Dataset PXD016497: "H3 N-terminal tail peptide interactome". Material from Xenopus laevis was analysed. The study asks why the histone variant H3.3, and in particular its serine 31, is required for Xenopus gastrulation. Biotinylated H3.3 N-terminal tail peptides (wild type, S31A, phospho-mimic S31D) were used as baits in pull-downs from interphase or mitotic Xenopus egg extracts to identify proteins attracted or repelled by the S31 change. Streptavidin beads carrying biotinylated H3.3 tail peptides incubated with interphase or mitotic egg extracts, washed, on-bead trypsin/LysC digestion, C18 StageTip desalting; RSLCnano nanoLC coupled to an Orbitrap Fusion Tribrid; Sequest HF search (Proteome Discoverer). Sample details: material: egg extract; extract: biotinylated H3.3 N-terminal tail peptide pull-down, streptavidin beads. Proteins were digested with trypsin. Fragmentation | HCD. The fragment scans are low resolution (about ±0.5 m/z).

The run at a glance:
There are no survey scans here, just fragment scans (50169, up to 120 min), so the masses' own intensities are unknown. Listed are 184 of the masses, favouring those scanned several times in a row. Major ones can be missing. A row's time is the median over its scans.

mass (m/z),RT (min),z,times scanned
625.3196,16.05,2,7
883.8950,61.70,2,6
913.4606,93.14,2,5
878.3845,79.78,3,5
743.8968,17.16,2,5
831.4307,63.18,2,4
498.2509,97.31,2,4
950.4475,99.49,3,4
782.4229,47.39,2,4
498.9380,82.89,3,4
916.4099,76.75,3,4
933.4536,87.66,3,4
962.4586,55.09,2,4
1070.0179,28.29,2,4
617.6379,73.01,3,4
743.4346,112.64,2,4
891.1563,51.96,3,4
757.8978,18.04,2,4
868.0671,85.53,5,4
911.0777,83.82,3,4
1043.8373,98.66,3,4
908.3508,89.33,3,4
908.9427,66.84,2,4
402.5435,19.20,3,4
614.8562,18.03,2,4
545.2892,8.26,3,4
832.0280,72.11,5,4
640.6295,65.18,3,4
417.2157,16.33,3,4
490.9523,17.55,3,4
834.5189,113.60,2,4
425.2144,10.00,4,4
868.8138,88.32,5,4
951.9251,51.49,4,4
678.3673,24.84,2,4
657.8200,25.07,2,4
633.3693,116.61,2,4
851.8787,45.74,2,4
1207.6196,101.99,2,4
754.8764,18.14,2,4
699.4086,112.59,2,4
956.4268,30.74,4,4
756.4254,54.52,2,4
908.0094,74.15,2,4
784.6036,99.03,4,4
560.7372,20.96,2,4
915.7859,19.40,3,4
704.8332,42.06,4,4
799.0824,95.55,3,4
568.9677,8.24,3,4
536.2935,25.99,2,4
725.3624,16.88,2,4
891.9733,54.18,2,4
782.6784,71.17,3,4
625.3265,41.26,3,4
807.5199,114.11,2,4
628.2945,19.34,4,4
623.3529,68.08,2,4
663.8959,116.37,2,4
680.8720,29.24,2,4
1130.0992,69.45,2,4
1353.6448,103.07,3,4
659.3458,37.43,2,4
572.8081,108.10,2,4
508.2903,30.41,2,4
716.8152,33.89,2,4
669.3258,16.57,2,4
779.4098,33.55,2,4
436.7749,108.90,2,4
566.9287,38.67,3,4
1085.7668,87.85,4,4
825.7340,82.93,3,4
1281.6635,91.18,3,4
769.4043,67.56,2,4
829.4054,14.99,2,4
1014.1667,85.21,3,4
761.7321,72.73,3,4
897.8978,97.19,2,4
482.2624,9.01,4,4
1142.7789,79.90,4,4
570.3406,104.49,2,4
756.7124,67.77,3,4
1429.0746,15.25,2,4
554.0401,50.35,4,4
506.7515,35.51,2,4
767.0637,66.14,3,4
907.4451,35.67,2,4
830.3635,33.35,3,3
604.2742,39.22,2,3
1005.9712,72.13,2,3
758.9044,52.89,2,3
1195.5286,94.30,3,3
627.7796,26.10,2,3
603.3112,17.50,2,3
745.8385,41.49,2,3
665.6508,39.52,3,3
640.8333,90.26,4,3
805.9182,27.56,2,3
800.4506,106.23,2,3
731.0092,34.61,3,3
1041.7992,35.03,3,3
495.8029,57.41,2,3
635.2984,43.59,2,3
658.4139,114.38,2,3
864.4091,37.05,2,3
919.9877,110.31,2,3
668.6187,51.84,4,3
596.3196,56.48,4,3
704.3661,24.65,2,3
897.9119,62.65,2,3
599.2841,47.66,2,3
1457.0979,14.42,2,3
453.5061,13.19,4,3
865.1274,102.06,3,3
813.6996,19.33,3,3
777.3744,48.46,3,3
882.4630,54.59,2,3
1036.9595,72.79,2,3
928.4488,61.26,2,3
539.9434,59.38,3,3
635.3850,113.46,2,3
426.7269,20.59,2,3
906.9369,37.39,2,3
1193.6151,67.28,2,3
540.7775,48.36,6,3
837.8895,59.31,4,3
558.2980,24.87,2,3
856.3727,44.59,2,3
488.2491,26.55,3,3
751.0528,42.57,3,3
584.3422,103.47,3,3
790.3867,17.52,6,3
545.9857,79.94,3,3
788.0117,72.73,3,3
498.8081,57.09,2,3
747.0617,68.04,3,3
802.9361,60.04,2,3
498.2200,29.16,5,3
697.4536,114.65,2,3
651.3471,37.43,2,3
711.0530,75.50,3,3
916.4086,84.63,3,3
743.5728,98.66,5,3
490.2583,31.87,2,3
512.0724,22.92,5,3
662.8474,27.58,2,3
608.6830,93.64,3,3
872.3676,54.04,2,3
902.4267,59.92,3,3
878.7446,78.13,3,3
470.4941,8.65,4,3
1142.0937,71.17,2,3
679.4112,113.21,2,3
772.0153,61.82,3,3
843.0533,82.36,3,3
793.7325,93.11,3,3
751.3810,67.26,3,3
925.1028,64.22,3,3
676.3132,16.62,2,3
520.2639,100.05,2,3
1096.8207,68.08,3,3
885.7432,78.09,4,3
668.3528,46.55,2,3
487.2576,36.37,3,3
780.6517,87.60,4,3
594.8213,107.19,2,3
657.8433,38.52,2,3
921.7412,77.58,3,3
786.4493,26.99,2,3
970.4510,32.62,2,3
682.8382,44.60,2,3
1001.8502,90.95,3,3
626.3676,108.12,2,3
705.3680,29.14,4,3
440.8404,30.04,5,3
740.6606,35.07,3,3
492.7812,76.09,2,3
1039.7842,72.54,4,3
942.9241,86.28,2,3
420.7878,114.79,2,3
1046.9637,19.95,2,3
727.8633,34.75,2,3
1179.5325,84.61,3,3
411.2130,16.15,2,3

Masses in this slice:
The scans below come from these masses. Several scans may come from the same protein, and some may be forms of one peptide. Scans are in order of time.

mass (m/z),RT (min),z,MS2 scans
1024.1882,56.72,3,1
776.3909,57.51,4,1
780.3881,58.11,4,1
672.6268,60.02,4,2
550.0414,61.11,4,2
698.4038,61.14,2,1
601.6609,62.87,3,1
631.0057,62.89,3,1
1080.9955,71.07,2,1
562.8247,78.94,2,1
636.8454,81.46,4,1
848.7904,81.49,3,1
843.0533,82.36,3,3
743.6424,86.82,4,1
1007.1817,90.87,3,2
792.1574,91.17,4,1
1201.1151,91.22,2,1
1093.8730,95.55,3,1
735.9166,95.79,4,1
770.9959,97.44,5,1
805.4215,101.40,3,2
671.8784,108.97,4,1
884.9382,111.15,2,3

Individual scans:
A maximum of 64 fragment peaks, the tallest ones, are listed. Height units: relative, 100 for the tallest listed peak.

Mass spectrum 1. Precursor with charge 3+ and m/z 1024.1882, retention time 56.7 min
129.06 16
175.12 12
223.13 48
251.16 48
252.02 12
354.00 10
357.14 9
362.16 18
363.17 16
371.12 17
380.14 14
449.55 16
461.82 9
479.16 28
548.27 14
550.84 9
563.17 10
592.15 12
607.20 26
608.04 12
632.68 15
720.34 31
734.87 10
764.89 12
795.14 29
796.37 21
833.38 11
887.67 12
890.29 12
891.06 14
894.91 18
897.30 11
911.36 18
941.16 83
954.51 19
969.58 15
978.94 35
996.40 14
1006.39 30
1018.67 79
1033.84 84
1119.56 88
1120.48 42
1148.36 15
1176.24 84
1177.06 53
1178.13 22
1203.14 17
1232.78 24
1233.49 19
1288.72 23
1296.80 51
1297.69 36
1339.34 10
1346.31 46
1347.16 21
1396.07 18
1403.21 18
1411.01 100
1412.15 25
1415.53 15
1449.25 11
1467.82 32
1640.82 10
Possible sequences: {"HIEVQILGDKYGNVVHLYERDCSVQR": "99%"}
From: a variant or close relative of Pyruvate carboxylase (LOC108715122, A0A1L8GCZ4)
Labelled peaks: {"175.12": "y1", "223.13": "a2", "251.16": "b2", "362.16": "b3-H2O", "380.14": "b3", "479.16": "b4", "592.15": "y5", "607.20": "b5", "608.04": "b5 M+1", "720.34": "b6", "734.87": "b13(2+)", "833.38": "b7 or b15(2+)", "890.29": "b8", "941.16": "y24(3+)", "969.58": "y16(2+)", "978.94": "y25(3+)", "1033.84": "y17(2+)", "1119.56": "y19(2+)", "1176.24": "y20(2+)", "1232.78": "y21(2+)", "1296.80": "y22(2+) or b11", "1346.31": "y23(2+)", "1411.01": "y24(2+)"}

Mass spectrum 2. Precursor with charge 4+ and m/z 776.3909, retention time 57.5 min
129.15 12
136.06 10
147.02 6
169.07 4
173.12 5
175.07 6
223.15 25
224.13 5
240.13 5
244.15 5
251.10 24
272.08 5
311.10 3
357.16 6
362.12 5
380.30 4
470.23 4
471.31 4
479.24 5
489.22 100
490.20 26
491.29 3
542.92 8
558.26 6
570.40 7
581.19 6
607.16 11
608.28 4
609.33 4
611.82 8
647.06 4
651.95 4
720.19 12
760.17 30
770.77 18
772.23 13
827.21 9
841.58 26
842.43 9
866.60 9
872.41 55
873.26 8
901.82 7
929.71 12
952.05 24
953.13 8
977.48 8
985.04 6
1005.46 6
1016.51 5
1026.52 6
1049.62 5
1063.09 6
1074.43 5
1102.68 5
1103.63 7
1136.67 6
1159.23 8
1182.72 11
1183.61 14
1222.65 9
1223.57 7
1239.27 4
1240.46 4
Against scan 1, the neutral mass is about 31.99 Da heavier. Shared peaks include scan 1's b2, b3, b4, b6 and y1. Moved by the same mass, divided by the ion's charge: that scan's y17(2+) to 1049.62.
Possible sequences: {"HIEVQILGDKYGNVVHLYERDC[Dioxidation]SVQR": "80%"}
From: a variant or close relative of Pyruvate carboxylase (LOC108715122, A0A1L8GCZ4), if the peptide is right
Labelled peaks: {"136.06": "Imm-Y", "175.07": "y1", "223.15": "a2", "240.13": "b4(2+)", "251.10": "b2", "362.12": "b3-H2O", "380.30": "b3", "479.24": "b4", "489.22": "y4", "490.20": "y4 M+1", "607.16": "b5 or y5-NH3", "720.19": "b6", "772.23": "parent-H2O(4+)", "827.21": "b21(3+) or y21-NH3(3+)", "872.41": "b22(3+) or b8-H2O", "901.82": "b16(2+)", "1005.46": "b9", "1049.62": "y17(2+)", "1182.72": "b20(2+)"}

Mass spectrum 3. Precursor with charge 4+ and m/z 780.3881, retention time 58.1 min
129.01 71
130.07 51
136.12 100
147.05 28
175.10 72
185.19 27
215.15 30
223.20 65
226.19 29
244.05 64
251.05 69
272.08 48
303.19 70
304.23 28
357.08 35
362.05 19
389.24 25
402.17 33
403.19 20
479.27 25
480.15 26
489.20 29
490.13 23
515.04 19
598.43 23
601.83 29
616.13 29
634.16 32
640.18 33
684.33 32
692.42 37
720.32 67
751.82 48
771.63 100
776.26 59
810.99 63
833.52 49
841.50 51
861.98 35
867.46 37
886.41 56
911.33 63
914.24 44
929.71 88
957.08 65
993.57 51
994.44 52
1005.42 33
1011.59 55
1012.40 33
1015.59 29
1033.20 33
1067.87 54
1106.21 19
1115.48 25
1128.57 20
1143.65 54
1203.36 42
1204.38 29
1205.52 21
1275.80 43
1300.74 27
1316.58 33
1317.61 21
Relative to scan 1, this peptide measures about 47.98 Da heavier. Recurring here: scan 1's b2, b4, b6 and y1. Shifted by that mass, divided by the ion's charge: that scan's y5 to 640.18, y16(2+) to 993.57, y19(2+) to 1143.65, y24(3+) to 957.08.
Possible sequences: {"HIEVQILGDKYGNVVHLYERDC[Trioxidation]SVQR": "85%"}
From: a variant or close relative of Pyruvate carboxylase (LOC108715122, A0A1L8GCZ4)
Labelled peaks: {"136.12": "Imm-Y", "175.10": "y1", "223.20": "a2", "251.05": "b2", "303.19": "y2", "362.05": "b3-H2O", "402.17": "y3", "479.27": "b4", "489.20": "y4", "601.83": "b16(3+)", "640.18": "y5", "720.32": "b6", "833.52": "b15(2+) or b7", "911.33": "y7", "957.08": "y24(3+)", "993.57": "y16(2+)", "1005.42": "b9", "1106.21": "y18-H2O(2+)", "1115.48": "y18(2+)", "1143.65": "y19(2+)", "1203.36": "y9", "1204.38": "y9 M+1", "1316.58": "y10", "1317.61": "y10 M+1"}

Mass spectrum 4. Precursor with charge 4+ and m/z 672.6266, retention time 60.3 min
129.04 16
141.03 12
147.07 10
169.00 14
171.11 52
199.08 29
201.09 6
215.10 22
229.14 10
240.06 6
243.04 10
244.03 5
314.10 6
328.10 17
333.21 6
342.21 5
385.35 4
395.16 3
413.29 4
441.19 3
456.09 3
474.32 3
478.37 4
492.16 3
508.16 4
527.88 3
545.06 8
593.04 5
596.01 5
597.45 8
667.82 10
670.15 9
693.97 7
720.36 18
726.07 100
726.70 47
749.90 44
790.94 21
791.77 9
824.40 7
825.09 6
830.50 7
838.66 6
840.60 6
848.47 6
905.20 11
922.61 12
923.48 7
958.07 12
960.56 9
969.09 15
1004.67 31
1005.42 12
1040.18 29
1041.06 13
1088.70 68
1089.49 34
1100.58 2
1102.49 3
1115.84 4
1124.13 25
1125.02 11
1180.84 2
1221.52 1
Possible sequences: {"VVEIAPAAQLDLQLRDRLTHDSVK": "99%"}
From: a variant or close relative of Pyruvate carboxylase (LOC108715122, A0A1L8GCZ4)
Labelled peaks: {"129.04": "y1-H2O", "147.07": "y1", "171.11": "a2", "199.08": "b2", "229.14": "y2-NH3", "328.10": "b3", "333.21": "y3", "413.29": "a4", "441.19": "b4", "478.37": "y8(2+)", "527.88": "y13(3+)", "693.97": "y18(3+)", "749.90": "y20(3+)", "790.94": "y13(2+)", "848.47": "y14(2+)", "905.20": "y15(2+)", "969.09": "y16(2+)", "1004.67": "y17(2+)", "1040.18": "y18(2+)", "1088.70": "y19(2+)", "1124.13": "y20(2+)"}

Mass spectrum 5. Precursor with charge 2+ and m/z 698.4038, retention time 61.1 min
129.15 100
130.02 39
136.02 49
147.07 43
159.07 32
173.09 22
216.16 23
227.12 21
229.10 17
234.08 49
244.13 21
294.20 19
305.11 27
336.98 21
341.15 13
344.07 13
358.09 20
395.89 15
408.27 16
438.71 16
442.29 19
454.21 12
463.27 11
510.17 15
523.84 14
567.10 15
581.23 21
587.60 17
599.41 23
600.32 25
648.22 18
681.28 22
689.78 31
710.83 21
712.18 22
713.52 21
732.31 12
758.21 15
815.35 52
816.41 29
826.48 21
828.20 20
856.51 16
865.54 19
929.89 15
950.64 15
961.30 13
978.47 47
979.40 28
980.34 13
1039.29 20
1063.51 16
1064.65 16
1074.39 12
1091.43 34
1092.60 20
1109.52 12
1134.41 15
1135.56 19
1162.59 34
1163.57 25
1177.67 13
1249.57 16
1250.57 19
Possible sequences: {"RLGFLVEYIASK": "99%"}
From: Glutamine--tRNA ligase (XELAEV_18025932mg, A0A974HMJ7)
Labelled peaks: {"129.15": "a1", "136.02": "Imm-Y", "147.07": "y1", "234.08": "y2", "305.11": "y3", "581.23": "y5", "689.78": "parent-H2O(2+)", "815.35": "b7", "816.41": "b7 M+1", "978.47": "b8", "979.40": "b8 M+1", "1091.43": "b9", "1092.60": "b9 M+1", "1109.52": "y10-NH3", "1162.59": "b10", "1163.57": "b10 M+1", "1249.57": "b11"}

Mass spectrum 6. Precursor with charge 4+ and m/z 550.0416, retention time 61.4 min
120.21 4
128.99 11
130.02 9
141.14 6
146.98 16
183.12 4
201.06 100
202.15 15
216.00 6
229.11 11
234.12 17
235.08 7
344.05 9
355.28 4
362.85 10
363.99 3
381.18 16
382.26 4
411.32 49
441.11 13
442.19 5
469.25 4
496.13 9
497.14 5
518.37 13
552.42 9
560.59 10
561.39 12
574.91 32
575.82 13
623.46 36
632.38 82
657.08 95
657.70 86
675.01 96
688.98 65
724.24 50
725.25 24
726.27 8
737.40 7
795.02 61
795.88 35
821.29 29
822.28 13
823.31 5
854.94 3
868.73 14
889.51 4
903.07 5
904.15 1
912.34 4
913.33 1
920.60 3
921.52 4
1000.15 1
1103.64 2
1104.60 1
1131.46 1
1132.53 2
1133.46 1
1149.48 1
Possible sequences: {"DLPRIEGRPGATLPPMDFSK": "99%"}
From: a variant or close relative of Pyruvate carboxylase (LOC108715122, A0A1L8GCZ4)
Labelled peaks: {"120.21": "Imm-F", "128.99": "y1-H2O", "146.98": "y1", "201.06": "a2", "216.00": "y2-H2O", "229.11": "b2", "234.12": "y2", "362.85": "b6(2+) or y6(2+)", "381.18": "y3", "382.26": "y3 M+1", "411.32": "y7(2+)", "469.25": "b8(2+)", "496.13": "y4", "623.46": "b12-H2O(2+)", "632.38": "b12(2+)", "657.08": "y18(3+)", "688.98": "b13(2+)", "724.24": "y6 or b6", "821.29": "y7", "822.28": "y7 M+1"}

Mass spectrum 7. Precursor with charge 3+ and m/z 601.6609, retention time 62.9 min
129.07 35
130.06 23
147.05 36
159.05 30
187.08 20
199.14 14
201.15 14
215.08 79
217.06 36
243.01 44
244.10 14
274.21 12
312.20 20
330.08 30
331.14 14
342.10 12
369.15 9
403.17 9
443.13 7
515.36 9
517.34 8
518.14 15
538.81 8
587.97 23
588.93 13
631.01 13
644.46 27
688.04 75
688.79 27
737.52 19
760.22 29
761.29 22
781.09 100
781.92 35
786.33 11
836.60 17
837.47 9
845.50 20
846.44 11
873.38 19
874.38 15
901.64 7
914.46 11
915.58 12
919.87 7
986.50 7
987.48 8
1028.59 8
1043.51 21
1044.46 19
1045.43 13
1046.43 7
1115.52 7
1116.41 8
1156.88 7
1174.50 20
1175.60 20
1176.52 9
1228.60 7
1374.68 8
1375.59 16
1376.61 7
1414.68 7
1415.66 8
Possible sequences: {"LESVSLMEQLRGEALK": "99%"}
From: Glutamine--tRNA ligase (XELAEV_18025932mg, A0A974HMJ7)
Labelled peaks: {"129.07": "y1-H2O", "147.05": "y1", "215.08": "a2", "243.01": "b2", "330.08": "b3", "331.14": "y3", "443.13": "y4-NH3", "517.34": "y5", "587.97": "y10(2+)", "644.46": "y11(2+)", "688.04": "y12(2+)", "737.52": "y13(2+)", "760.22": "b7", "781.09": "y14(2+)", "786.33": "y7", "836.60": "y15-H2O(2+)", "845.50": "y15(2+)", "914.46": "y8", "1043.51": "y9", "1174.50": "y10", "1374.68": "y12"}

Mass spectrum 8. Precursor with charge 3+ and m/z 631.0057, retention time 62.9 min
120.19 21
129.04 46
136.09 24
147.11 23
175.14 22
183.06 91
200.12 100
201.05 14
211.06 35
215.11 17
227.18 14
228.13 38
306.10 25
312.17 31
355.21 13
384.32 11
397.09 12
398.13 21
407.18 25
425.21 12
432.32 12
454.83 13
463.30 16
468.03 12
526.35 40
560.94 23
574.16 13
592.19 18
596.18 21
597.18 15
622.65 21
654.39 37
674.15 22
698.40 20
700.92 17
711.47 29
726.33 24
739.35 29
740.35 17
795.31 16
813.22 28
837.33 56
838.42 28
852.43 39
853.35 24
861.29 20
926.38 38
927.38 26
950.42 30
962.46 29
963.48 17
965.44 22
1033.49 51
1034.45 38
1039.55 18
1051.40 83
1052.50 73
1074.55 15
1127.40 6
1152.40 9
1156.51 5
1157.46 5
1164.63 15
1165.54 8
Possible sequences: {"DRPVEESLLLFEGMKK": "99%"}
From: Glutamine--tRNA ligase (XELAEV_18025932mg, A0A974HMJ7)
Labelled peaks: {"120.19": "Imm-F", "129.04": "y1-H2O", "147.11": "y1", "407.18": "b7(2+)", "432.32": "y11(3+)", "454.83": "b8-H2O(2+)", "463.30": "y4", "468.03": "b4", "574.16": "y5-H2O or y10-H2O(2+)", "592.19": "y5", "726.33": "b6", "739.35": "y6", "740.35": "y6 M+1", "795.31": "b7-H2O", "813.22": "b7", "852.43": "y7", "853.35": "y7 M+1", "926.38": "b8", "927.38": "b8 M+1", "965.44": "y8", "1039.55": "b9", "1152.40": "b10"}

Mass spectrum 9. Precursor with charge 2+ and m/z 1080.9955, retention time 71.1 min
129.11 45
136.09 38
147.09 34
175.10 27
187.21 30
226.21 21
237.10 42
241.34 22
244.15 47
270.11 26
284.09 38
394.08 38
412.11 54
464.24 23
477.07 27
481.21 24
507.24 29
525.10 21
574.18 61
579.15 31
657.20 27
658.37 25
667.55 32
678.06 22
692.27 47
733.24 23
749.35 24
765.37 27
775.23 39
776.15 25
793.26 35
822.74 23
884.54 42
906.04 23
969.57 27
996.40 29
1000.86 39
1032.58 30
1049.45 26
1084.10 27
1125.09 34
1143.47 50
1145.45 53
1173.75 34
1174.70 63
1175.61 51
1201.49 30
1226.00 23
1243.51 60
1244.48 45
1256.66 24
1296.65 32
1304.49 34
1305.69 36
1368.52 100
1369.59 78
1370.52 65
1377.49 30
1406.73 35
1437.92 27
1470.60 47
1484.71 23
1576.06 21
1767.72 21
Possible sequences: {"GKYDDITPEDIMSAAM[Oxidation]YPK": "75%", "GKYDDITPEDIM[Oxidation]SAAMYPK": "15%"}
From: a variant or close relative of Pyruvate carboxylase (LOC108715122, A0A1L8GCZ4)
Labelled peaks (best match): {"129.11": "y1-H2O", "136.09": "Imm-Y", "147.09": "y1", "226.21": "y2-H2O", "244.15": "y2", "464.24": "b4", "579.15": "b5", "692.27": "b6", "733.24": "b13(2+)", "765.37": "a7 or y7-H2O", "775.23": "b7-H2O", "793.26": "b7", "1368.52": "y12", "1369.59": "y12 M+1"}

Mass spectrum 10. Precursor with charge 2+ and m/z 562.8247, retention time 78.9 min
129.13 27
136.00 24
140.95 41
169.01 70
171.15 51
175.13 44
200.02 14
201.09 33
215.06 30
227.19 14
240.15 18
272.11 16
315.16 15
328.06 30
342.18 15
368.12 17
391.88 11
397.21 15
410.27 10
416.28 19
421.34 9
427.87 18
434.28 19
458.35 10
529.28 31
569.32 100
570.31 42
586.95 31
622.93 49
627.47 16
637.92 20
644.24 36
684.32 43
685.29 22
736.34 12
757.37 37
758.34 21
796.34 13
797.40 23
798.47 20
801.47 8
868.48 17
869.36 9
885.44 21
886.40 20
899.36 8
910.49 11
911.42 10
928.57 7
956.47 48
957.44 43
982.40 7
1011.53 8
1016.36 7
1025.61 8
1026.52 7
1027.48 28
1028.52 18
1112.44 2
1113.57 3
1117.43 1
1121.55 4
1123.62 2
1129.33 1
Possible sequences: {"PAAQLDLQLR": "99%"}
From: a variant or close relative of Pyruvate carboxylase (LOC108715122, A0A1L8GCZ4)
Labelled peaks: {"140.95": "a2", "169.01": "b2", "175.13": "y1", "240.15": "b3", "368.12": "b4", "416.28": "y3", "529.28": "y4", "644.24": "y5", "757.37": "y6", "758.34": "y6 M+1", "885.44": "y7", "956.47": "y8", "1027.48": "y9", "1028.52": "y9 M+1"}

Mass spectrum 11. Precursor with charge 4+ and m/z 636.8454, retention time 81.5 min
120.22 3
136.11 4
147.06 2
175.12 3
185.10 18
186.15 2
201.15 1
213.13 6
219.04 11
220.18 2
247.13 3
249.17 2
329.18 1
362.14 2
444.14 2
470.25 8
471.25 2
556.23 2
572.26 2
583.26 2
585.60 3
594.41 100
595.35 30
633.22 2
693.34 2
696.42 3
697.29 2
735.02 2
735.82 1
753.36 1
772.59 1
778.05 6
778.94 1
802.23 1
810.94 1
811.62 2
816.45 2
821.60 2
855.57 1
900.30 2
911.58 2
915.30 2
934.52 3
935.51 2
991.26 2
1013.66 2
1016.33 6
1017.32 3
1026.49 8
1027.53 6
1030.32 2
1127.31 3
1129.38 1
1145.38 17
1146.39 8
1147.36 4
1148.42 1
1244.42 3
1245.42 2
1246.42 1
Possible sequences: {"LVETGAVRDWDDPRLFTLTALR": "99%"}
From: Glutamine--tRNA ligase (XELAEV_18025932mg, A0A974HMJ7)
Labelled peaks: {"120.22": "Imm-F", "175.12": "y1", "185.10": "a2", "213.13": "b2", "594.41": "y10(2+)", "934.52": "y8", "935.51": "y8 M+1"}

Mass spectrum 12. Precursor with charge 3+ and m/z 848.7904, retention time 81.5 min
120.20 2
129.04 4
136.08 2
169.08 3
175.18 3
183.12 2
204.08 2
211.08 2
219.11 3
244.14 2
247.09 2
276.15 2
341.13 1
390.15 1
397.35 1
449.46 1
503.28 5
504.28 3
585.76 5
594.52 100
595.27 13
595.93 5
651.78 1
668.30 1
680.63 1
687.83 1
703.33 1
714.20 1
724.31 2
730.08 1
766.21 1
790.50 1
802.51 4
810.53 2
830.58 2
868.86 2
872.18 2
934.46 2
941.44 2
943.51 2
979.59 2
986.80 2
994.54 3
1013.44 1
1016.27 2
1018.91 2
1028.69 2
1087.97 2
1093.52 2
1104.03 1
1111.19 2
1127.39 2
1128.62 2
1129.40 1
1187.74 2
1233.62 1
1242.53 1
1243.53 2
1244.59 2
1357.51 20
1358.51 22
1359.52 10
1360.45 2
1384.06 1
Possible sequences: {"LVETGAVRDWDDPRLFTLTALR": "90%"}
From: Glutamine--tRNA ligase (XELAEV_18025932mg, A0A974HMJ7)
Labelled peaks: {"175.18": "y1", "594.52": "y10(2+)", "802.51": "y13(2+)", "1357.51": "b12"}

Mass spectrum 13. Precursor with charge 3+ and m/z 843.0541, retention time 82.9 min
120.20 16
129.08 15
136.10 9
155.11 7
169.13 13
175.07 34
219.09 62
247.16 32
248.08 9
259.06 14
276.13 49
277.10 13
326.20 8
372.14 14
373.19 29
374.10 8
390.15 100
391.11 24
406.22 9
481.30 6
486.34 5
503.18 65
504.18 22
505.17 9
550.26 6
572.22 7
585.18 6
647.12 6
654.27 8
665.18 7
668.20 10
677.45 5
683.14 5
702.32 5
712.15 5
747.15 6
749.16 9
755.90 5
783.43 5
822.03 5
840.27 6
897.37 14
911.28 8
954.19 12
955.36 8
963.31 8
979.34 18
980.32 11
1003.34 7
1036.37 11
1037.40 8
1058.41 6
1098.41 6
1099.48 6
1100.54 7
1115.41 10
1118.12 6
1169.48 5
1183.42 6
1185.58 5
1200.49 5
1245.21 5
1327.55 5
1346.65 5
Possible sequences: {"VFEEYKDFGTQFGPVEC[Trioxidation]LNTR": "90%"}
From: a variant or close relative of Pyruvate carboxylase (LOC108715122, A0A1L8GCZ4)
Labelled peaks: {"120.20": "Imm-F", "136.10": "Imm-Y", "175.07": "y1", "219.09": "a2", "247.16": "b2", "259.06": "y2-NH3", "276.13": "y2", "372.14": "y3-H2O", "373.19": "y3-NH3", "374.10": "y3-NH3 M+1", "390.15": "y3", "391.11": "y3 M+1", "503.18": "y4", "504.18": "y4 M+1", "654.27": "y5", "668.20": "b5", "911.28": "b7", "979.34": "y8", "980.32": "y8 M+1", "1036.37": "y9", "1037.40": "y9 M+1", "1058.41": "b8", "1098.41": "b9-NH3", "1115.41": "b9", "1183.42": "y10", "1327.55": "b11-NH3"}

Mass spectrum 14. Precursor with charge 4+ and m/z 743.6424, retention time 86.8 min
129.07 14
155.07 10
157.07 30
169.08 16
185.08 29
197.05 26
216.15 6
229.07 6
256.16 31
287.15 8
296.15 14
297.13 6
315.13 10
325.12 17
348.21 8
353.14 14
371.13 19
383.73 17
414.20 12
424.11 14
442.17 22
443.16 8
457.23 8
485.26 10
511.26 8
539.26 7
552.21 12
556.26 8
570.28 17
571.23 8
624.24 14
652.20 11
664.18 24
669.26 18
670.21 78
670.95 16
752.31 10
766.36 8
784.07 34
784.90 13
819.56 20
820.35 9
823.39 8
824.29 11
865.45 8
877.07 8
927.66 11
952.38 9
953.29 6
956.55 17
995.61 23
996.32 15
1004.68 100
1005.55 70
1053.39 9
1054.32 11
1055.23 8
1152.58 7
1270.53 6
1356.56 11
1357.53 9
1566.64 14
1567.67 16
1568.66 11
Possible sequences: {"AIAVSAGVPVVPGTDAPISCLTEAKEFSNK": "98%"}
From: a variant or close relative of Pyruvate carboxylase (LOC108715122, A0A1L8GCZ4)
Labelled peaks: {"129.07": "y1-H2O", "157.07": "a2", "185.08": "b2", "256.16": "b3", "348.21": "y3", "383.73": "b9(2+)", "414.20": "a5", "442.17": "b5", "443.16": "b5 M+1", "485.26": "a6", "552.21": "b7-H2O", "570.28": "b7", "571.23": "b7 M+1", "624.24": "y5", "669.26": "b8", "670.21": "y19(3+)", "752.31": "y6", "766.36": "b9", "784.07": "y14(2+)", "819.56": "y15(2+)", "823.39": "y7", "865.45": "b10", "877.07": "y16(2+)", "927.66": "y17(2+)", "952.38": "y8", "953.29": "y8 M+1", "995.61": "y19-H2O(2+)", "1004.68": "y19(2+)", "1053.39": "y9", "1054.32": "y20(2+)", "1152.58": "y22(2+)", "1356.56": "y12", "1357.53": "y12 M+1", "1566.64": "y14", "1567.67": "y14 M+1"}

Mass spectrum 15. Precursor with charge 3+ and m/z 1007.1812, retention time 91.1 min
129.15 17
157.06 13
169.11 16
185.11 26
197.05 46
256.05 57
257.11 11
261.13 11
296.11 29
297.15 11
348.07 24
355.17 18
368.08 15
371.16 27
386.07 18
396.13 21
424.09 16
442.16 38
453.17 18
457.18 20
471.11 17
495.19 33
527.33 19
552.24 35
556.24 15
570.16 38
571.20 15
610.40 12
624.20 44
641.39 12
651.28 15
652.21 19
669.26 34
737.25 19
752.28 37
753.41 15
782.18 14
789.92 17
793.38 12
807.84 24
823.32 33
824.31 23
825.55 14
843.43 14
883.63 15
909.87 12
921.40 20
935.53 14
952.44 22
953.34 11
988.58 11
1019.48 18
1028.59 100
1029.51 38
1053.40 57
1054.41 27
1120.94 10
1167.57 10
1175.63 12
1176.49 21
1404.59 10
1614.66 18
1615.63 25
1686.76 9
Relative to scan 14, the neutral mass is about 47.98 Da heavier. Shared peaks include that scan's b7, b8, y3, y5, y6, y7, y8 and y9. Moved by the same mass, divided by the ion's charge: scan 14's y12 to 1404.59, y14 to 1614.66, y14(2+) to 807.84, y15(2+) to 843.43, y19(2+) to 1028.59.
Possible sequences: {"AIAVSAGVPVVPGTDAPISC[Trioxidation]LTEAKEFSNK": "85%"}
From: a variant or close relative of Pyruvate carboxylase (LOC108715122, A0A1L8GCZ4)
Labelled peaks: {"157.06": "a2", "185.11": "b2", "256.05": "b3", "261.13": "y2", "348.07": "y3", "355.17": "b4", "424.09": "b5-H2O", "442.16": "b5", "495.19": "y4", "527.33": "y9(2+)", "552.24": "b7-H2O", "570.16": "b7", "571.20": "b7 M+1", "610.40": "b14(2+)", "624.20": "y5", "651.28": "b8-H2O", "669.26": "b8", "752.28": "y6", "753.41": "y6 M+1", "807.84": "y14(2+)", "823.32": "y7", "843.43": "y15(2+)", "952.44": "y8", "953.34": "y8 M+1", "1019.48": "y19-H2O(2+)", "1028.59": "y19(2+)", "1053.40": "y9", "1054.41": "y9 M+1", "1176.49": "y22(2+)", "1404.59": "y12", "1614.66": "y14"}

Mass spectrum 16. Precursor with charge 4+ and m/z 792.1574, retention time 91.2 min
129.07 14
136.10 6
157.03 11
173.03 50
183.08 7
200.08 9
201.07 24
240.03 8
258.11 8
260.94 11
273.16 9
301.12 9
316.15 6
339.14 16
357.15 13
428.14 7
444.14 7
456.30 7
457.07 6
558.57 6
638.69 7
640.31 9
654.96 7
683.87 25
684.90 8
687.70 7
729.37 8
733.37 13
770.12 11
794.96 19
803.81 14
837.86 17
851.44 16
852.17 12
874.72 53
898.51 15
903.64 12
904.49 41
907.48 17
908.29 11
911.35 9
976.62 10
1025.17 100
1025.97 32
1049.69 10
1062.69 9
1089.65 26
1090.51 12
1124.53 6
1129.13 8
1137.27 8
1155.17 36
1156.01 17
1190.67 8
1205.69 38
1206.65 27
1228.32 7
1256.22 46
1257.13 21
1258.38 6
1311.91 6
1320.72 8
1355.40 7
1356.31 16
Possible sequences: {"VGVTVAQTTMEPHLLESCVRDVLNETAPR": "98%"}
From: Glutamine--tRNA ligase (XELAEV_18025932mg, A0A974HMJ7)
Labelled peaks: {"129.07": "a2", "157.03": "b2", "339.14": "b4-H2O", "357.15": "b4", "444.14": "y4", "456.30": "b5", "683.87": "y18(3+)", "733.37": "b14(2+)", "794.96": "y14(2+)", "837.86": "y22(3+)", "851.44": "y15(2+)", "904.49": "y24(3+)", "976.62": "y17(2+)", "1025.17": "y18(2+)", "1089.65": "y19(2+)", "1155.17": "y20(2+)", "1205.69": "y21(2+)", "1256.22": "y22(2+)"}

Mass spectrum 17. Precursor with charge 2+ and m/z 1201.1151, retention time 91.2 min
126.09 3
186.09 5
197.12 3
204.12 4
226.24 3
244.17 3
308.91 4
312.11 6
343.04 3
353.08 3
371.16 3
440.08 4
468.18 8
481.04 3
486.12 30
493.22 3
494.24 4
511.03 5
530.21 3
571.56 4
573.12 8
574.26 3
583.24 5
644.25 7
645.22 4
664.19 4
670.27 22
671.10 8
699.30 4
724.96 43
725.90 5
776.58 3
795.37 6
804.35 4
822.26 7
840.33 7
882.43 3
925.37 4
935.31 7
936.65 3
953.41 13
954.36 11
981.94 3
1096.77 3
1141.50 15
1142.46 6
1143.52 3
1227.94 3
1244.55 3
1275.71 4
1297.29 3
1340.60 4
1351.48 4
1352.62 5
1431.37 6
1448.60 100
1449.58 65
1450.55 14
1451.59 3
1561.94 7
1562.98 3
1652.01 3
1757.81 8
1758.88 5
Possible sequences: {"ASPSSVDPVIPPIPMNEPPPGFR": "90%"}
From: a variant or close relative of Pyruvate carboxylase (LOC108715122, A0A1L8GCZ4)
Labelled peaks: {"343.04": "b4", "511.03": "b6-H2O", "573.12": "y5", "574.26": "y5 M+1", "644.25": "b7", "645.22": "b7 M+1", "670.27": "y6", "671.10": "y6 M+1", "724.96": "y13(2+)", "822.26": "b9-H2O", "840.33": "b9", "925.37": "a10", "935.31": "b10-H2O", "953.41": "b10", "1141.50": "y10", "1142.46": "y10 M+1", "1340.60": "b14-NH3", "1351.48": "y12", "1448.60": "y13", "1449.58": "y13 M+1", "1757.81": "y16", "1758.88": "y16 M+1"}

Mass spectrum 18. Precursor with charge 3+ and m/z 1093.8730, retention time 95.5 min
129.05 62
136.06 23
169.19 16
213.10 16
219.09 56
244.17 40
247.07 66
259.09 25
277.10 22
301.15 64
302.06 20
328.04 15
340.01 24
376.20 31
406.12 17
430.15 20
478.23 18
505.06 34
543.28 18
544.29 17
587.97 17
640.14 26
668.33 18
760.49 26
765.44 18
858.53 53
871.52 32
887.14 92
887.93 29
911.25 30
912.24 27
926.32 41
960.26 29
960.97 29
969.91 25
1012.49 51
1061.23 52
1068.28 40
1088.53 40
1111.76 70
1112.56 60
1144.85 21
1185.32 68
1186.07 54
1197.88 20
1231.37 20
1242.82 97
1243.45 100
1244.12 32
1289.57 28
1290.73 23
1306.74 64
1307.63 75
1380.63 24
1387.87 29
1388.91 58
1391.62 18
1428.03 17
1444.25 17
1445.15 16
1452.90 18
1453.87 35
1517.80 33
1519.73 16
Possible sequences: no confident match

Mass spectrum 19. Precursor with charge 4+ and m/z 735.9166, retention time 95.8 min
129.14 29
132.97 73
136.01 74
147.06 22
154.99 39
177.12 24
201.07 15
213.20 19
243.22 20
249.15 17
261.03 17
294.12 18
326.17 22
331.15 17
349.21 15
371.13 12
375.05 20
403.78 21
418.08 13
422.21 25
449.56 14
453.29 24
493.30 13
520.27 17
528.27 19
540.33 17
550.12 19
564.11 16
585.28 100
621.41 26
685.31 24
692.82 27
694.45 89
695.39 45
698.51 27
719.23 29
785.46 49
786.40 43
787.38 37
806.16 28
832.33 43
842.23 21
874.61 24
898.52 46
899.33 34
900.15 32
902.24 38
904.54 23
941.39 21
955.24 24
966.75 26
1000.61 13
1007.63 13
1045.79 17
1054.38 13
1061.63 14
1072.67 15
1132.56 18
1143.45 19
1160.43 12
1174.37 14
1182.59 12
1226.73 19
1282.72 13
Possible sequences: {"QKADEAYLIGKGLPPVQAYLSIPDIIK": "99%"}
From: a variant or close relative of Pyruvate carboxylase (LOC108715122, A0A1L8GCZ4)
Labelled peaks: {"129.14": "b2(2+) or y1-H2O", "136.01": "Imm-Y", "147.06": "y1", "403.78": "b7(2+)", "528.27": "b15(3+)", "585.28": "y5", "685.31": "b13-H2O(2+)", "694.45": "b13(2+)", "698.51": "y6", "785.46": "y7", "898.52": "y8", "899.33": "y8 M+1", "955.24": "y18(2+)", "1061.63": "y9", "1132.56": "y10"}

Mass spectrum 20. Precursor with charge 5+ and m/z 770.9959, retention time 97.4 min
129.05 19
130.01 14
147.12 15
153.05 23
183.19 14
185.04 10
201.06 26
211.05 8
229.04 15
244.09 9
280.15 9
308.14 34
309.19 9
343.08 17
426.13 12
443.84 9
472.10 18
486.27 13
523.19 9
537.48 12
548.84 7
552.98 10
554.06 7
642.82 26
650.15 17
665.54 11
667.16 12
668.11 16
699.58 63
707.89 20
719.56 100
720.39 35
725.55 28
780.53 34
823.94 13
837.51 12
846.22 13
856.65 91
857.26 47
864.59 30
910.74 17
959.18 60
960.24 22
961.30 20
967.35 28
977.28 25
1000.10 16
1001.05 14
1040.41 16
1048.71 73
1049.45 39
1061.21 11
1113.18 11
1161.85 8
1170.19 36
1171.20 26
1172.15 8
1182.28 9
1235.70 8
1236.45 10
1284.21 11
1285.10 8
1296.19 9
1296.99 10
Possible sequences: {"ASPSSVDPVIPPIPMNEPPPGFRDILLREGPEGFAK, carrying an aluminium ion in place of three protons (+23.958 Da) at an undetermined site": "40%"}
From: a variant or close relative of Pyruvate carboxylase (LOC108715122, A0A1L8GCZ4), if the peptide is right
Labelled peaks: {"147.12": "y1", "183.19": "y3(2+)", "201.06": "y2-NH3", "343.08": "b4", "650.15": "b7-H2O", "665.54": "y12(2+)", "667.16": "y18(3+)", "668.11": "b7", "699.58": "y19(3+)", "780.53": "y21(3+)", "846.22": "b9-H2O", "856.65": "y23(3+)", "959.18": "y26(3+) or b10-H2O", "977.28": "b10", "1000.10": "y18(2+)", "1048.71": "y19(2+)", "1049.45": "b29(3+)", "1113.18": "y20(2+)", "1161.85": "y21-NH3(2+)", "1170.19": "y21(2+)", "1284.21": "y23(2+)"}

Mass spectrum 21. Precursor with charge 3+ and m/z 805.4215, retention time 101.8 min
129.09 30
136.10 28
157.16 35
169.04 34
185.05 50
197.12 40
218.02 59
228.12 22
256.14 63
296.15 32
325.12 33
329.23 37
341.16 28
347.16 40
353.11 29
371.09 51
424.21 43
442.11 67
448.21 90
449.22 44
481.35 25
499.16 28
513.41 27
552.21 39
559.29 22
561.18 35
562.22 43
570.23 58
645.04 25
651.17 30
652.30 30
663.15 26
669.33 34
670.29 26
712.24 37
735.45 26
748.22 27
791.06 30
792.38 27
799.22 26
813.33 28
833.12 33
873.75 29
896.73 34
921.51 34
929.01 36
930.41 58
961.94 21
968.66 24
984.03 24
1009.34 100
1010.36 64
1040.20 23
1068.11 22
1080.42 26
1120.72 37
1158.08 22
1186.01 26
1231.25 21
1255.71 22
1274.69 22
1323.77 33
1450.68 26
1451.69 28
Against scan 15, the neutral mass is about 605.28 Da lighter. Recurring here: scan 15's b2, b3, b5, b7 and b8. Shifted by that mass: scan 15's y7 to 218.02 (y2 here), y8 to 347.16 (y3 here), y9 to 448.21 (y4 here), y12 to 799.22 (y7 here), y14 to 1009.34 (y9 here).
Possible sequences: {"AIAVSAGVPVVPGTDAPISC[Trioxidation]LTEAK": "90%"}
From: a variant or close relative of Pyruvate carboxylase (LOC108715122, A0A1L8GCZ4)
Labelled peaks: {"157.16": "a2", "185.05": "b2", "218.02": "y2", "228.12": "a3", "256.14": "b3", "347.16": "y3", "424.21": "b5-H2O", "442.11": "b5", "448.21": "y4", "552.21": "b7-H2O", "561.18": "y5", "570.23": "b7", "669.33": "b8", "712.24": "y6", "799.22": "y7", "873.75": "y17(2+)", "984.03": "b21(2+)", "1009.34": "y9", "1010.36": "y9 M+1", "1080.42": "y10", "1450.68": "y14", "1451.69": "y14 M+1"}

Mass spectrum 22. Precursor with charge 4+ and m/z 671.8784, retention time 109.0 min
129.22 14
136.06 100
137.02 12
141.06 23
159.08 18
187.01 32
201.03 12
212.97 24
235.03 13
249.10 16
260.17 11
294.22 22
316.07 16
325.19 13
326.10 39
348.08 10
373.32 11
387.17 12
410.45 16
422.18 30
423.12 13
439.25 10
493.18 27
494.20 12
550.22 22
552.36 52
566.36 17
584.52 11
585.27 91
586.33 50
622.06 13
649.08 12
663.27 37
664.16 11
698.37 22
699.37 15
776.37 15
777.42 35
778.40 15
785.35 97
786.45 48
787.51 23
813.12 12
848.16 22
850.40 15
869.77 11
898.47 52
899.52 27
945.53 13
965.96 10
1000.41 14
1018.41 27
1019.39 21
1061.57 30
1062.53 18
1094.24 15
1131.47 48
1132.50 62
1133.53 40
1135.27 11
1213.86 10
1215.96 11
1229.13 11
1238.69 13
Relative to scan 19, this peptide measures about 256.15 Da lighter. Recurring here: scan 19's y5, y6, y7, y8, y9 and y10. Shifted by that mass, divided by the ion's charge: that scan's b13(2+) to 566.36 (b11(2+) here).
Possible sequences: {"ADEAYLIGKGLPPVQAYLSIPDIIK": "99%"}
From: a variant or close relative of Pyruvate carboxylase (LOC108715122, A0A1L8GCZ4)
Labelled peaks: {"136.06": "Imm-Y", "187.01": "b2", "260.17": "y2", "316.07": "b3", "373.32": "y3", "387.17": "b4", "550.22": "b5", "566.36": "b11(2+)", "585.27": "y5", "663.27": "b13(2+) or b6", "698.37": "y6", "776.37": "b7", "777.42": "y14(2+)", "785.35": "y7", "786.45": "y7 M+1", "898.47": "y8", "899.52": "y8 M+1", "1000.41": "b10-H2O", "1018.41": "b10", "1019.39": "b10 M+1", "1061.57": "y9", "1062.53": "y9 M+1", "1131.47": "b11", "1132.50": "y10", "1133.53": "y10 M+1"}

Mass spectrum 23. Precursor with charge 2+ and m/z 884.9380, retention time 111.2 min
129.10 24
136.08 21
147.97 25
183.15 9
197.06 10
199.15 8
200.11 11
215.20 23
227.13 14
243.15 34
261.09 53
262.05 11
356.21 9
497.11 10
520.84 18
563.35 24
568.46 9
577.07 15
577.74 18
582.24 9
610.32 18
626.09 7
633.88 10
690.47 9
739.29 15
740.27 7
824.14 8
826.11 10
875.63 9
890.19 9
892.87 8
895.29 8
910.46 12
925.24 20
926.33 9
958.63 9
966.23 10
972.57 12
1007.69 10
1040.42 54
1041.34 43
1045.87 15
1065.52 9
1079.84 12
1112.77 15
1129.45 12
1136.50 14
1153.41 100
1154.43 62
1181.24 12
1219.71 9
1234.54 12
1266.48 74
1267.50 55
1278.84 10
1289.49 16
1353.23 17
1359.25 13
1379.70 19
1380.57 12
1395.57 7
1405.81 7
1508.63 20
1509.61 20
Possible sequences: {"LDMHLEGEDLLLEIE": "99%"}
From: a variant or close relative of Pyruvate carboxylase (LOC108715122, A0A1L8GCZ4)
Labelled peaks: {"147.97": "y1", "261.09": "y2", "497.11": "b4", "520.84": "b9(2+)", "582.24": "a5", "610.32": "b5", "633.88": "b11(2+)", "690.47": "b12(2+)", "739.29": "b6", "740.27": "b6 M+1", "925.24": "b8", "926.33": "b8 M+1", "1040.42": "b9", "1041.34": "b9 M+1", "1153.41": "b10", "1154.43": "b10 M+1", "1266.48": "b11", "1267.50": "b11 M+1", "1379.70": "b12", "1380.57": "b12 M+1", "1508.63": "b13", "1509.61": "b13 M+1"}

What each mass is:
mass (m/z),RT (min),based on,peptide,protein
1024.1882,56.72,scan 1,HIEVQILGDKYGNVVHLYERDCSVQR,a variant or close relative of Pyruvate carboxylase (A0A1L8GCZ4)
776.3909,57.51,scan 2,HIEVQILGDKYGNVVHLYERDC[Dioxidation]SVQR (uncertain),"a variant or close relative of Pyruvate carboxylase (A0A1L8GCZ4), if the peptide is right"
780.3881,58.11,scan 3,HIEVQILGDKYGNVVHLYERDC[Trioxidation]SVQR,a variant or close relative of Pyruvate carboxylase (A0A1L8GCZ4)
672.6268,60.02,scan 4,VVEIAPAAQLDLQLRDRLTHDSVK,a variant or close relative of Pyruvate carboxylase (A0A1L8GCZ4)
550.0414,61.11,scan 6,DLPRIEGRPGATLPPMDFSK,a variant or close relative of Pyruvate carboxylase (A0A1L8GCZ4)
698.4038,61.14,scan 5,RLGFLVEYIASK,Glutamine--tRNA ligase (A0A974HMJ7)
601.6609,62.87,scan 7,LESVSLMEQLRGEALK,Glutamine--tRNA ligase (A0A974HMJ7)
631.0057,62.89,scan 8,DRPVEESLLLFEGMKK,Glutamine--tRNA ligase (A0A974HMJ7)
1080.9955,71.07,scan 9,GKYDDITPEDIMSAAM[Oxidation]YPK (site uncertain),a variant or close relative of Pyruvate carboxylase (A0A1L8GCZ4)
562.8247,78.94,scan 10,PAAQLDLQLR,a variant or close relative of Pyruvate carboxylase (A0A1L8GCZ4)
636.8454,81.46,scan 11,LVETGAVRDWDDPRLFTLTALR,Glutamine--tRNA ligase (A0A974HMJ7)
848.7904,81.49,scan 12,LVETGAVRDWDDPRLFTLTALR,Glutamine--tRNA ligase (A0A974HMJ7)
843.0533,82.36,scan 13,VFEEYKDFGTQFGPVEC[Trioxidation]LNTR,a variant or close relative of Pyruvate carboxylase (A0A1L8GCZ4)
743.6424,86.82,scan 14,AIAVSAGVPVVPGTDAPISCLTEAKEFSNK,a variant or close relative of Pyruvate carboxylase (A0A1L8GCZ4)
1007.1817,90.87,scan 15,AIAVSAGVPVVPGTDAPISC[Trioxidation]LTEAKEFSNK,a variant or close relative of Pyruvate carboxylase (A0A1L8GCZ4)
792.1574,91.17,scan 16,VGVTVAQTTMEPHLLESCVRDVLNETAPR,Glutamine--tRNA ligase (A0A974HMJ7)
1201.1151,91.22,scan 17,ASPSSVDPVIPPIPMNEPPPGFR,a variant or close relative of Pyruvate carboxylase (A0A1L8GCZ4)
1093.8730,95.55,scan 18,unassigned,-
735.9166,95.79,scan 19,QKADEAYLIGKGLPPVQAYLSIPDIIK,a variant or close relative of Pyruvate carboxylase (A0A1L8GCZ4)
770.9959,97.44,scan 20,"ASPSSVDPVIPPIPMNEPPPGFRDILLREGPEGFAK, carrying an aluminium ion in place of three protons (+23.958 Da) at an undetermined site (only a guess)","a variant or close relative of Pyruvate carboxylase (A0A1L8GCZ4), if the peptide is right"
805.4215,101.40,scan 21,AIAVSAGVPVVPGTDAPISC[Trioxidation]LTEAK,a variant or close relative of Pyruvate carboxylase (A0A1L8GCZ4)
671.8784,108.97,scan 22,ADEAYLIGKGLPPVQAYLSIPDIIK,a variant or close relative of Pyruvate carboxylase (A0A1L8GCZ4)
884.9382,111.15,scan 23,LDMHLEGEDLLLEIE,a variant or close relative of Pyruvate carboxylase (A0A1L8GCZ4)

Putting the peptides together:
- Scans 1, 3, 4, 6, 9, 10, 13, 14, 15, 17, 19, 21, 22 and 23: 12 peptides of Pyruvate carboxylase (LOC108715122, A0A1L8GCZ4) or of its close relatives. Scans 2 and 20 may belong here too.
- Scans 5, 7, 8, 11, 12 and 16: 5 peptides of Glutamine--tRNA ligase (XELAEV_18025932mg, A0A974HMJ7). These scans cover residues 67-78, 212-227, 374-389, 499-520 and 536-564 of its 778 residues.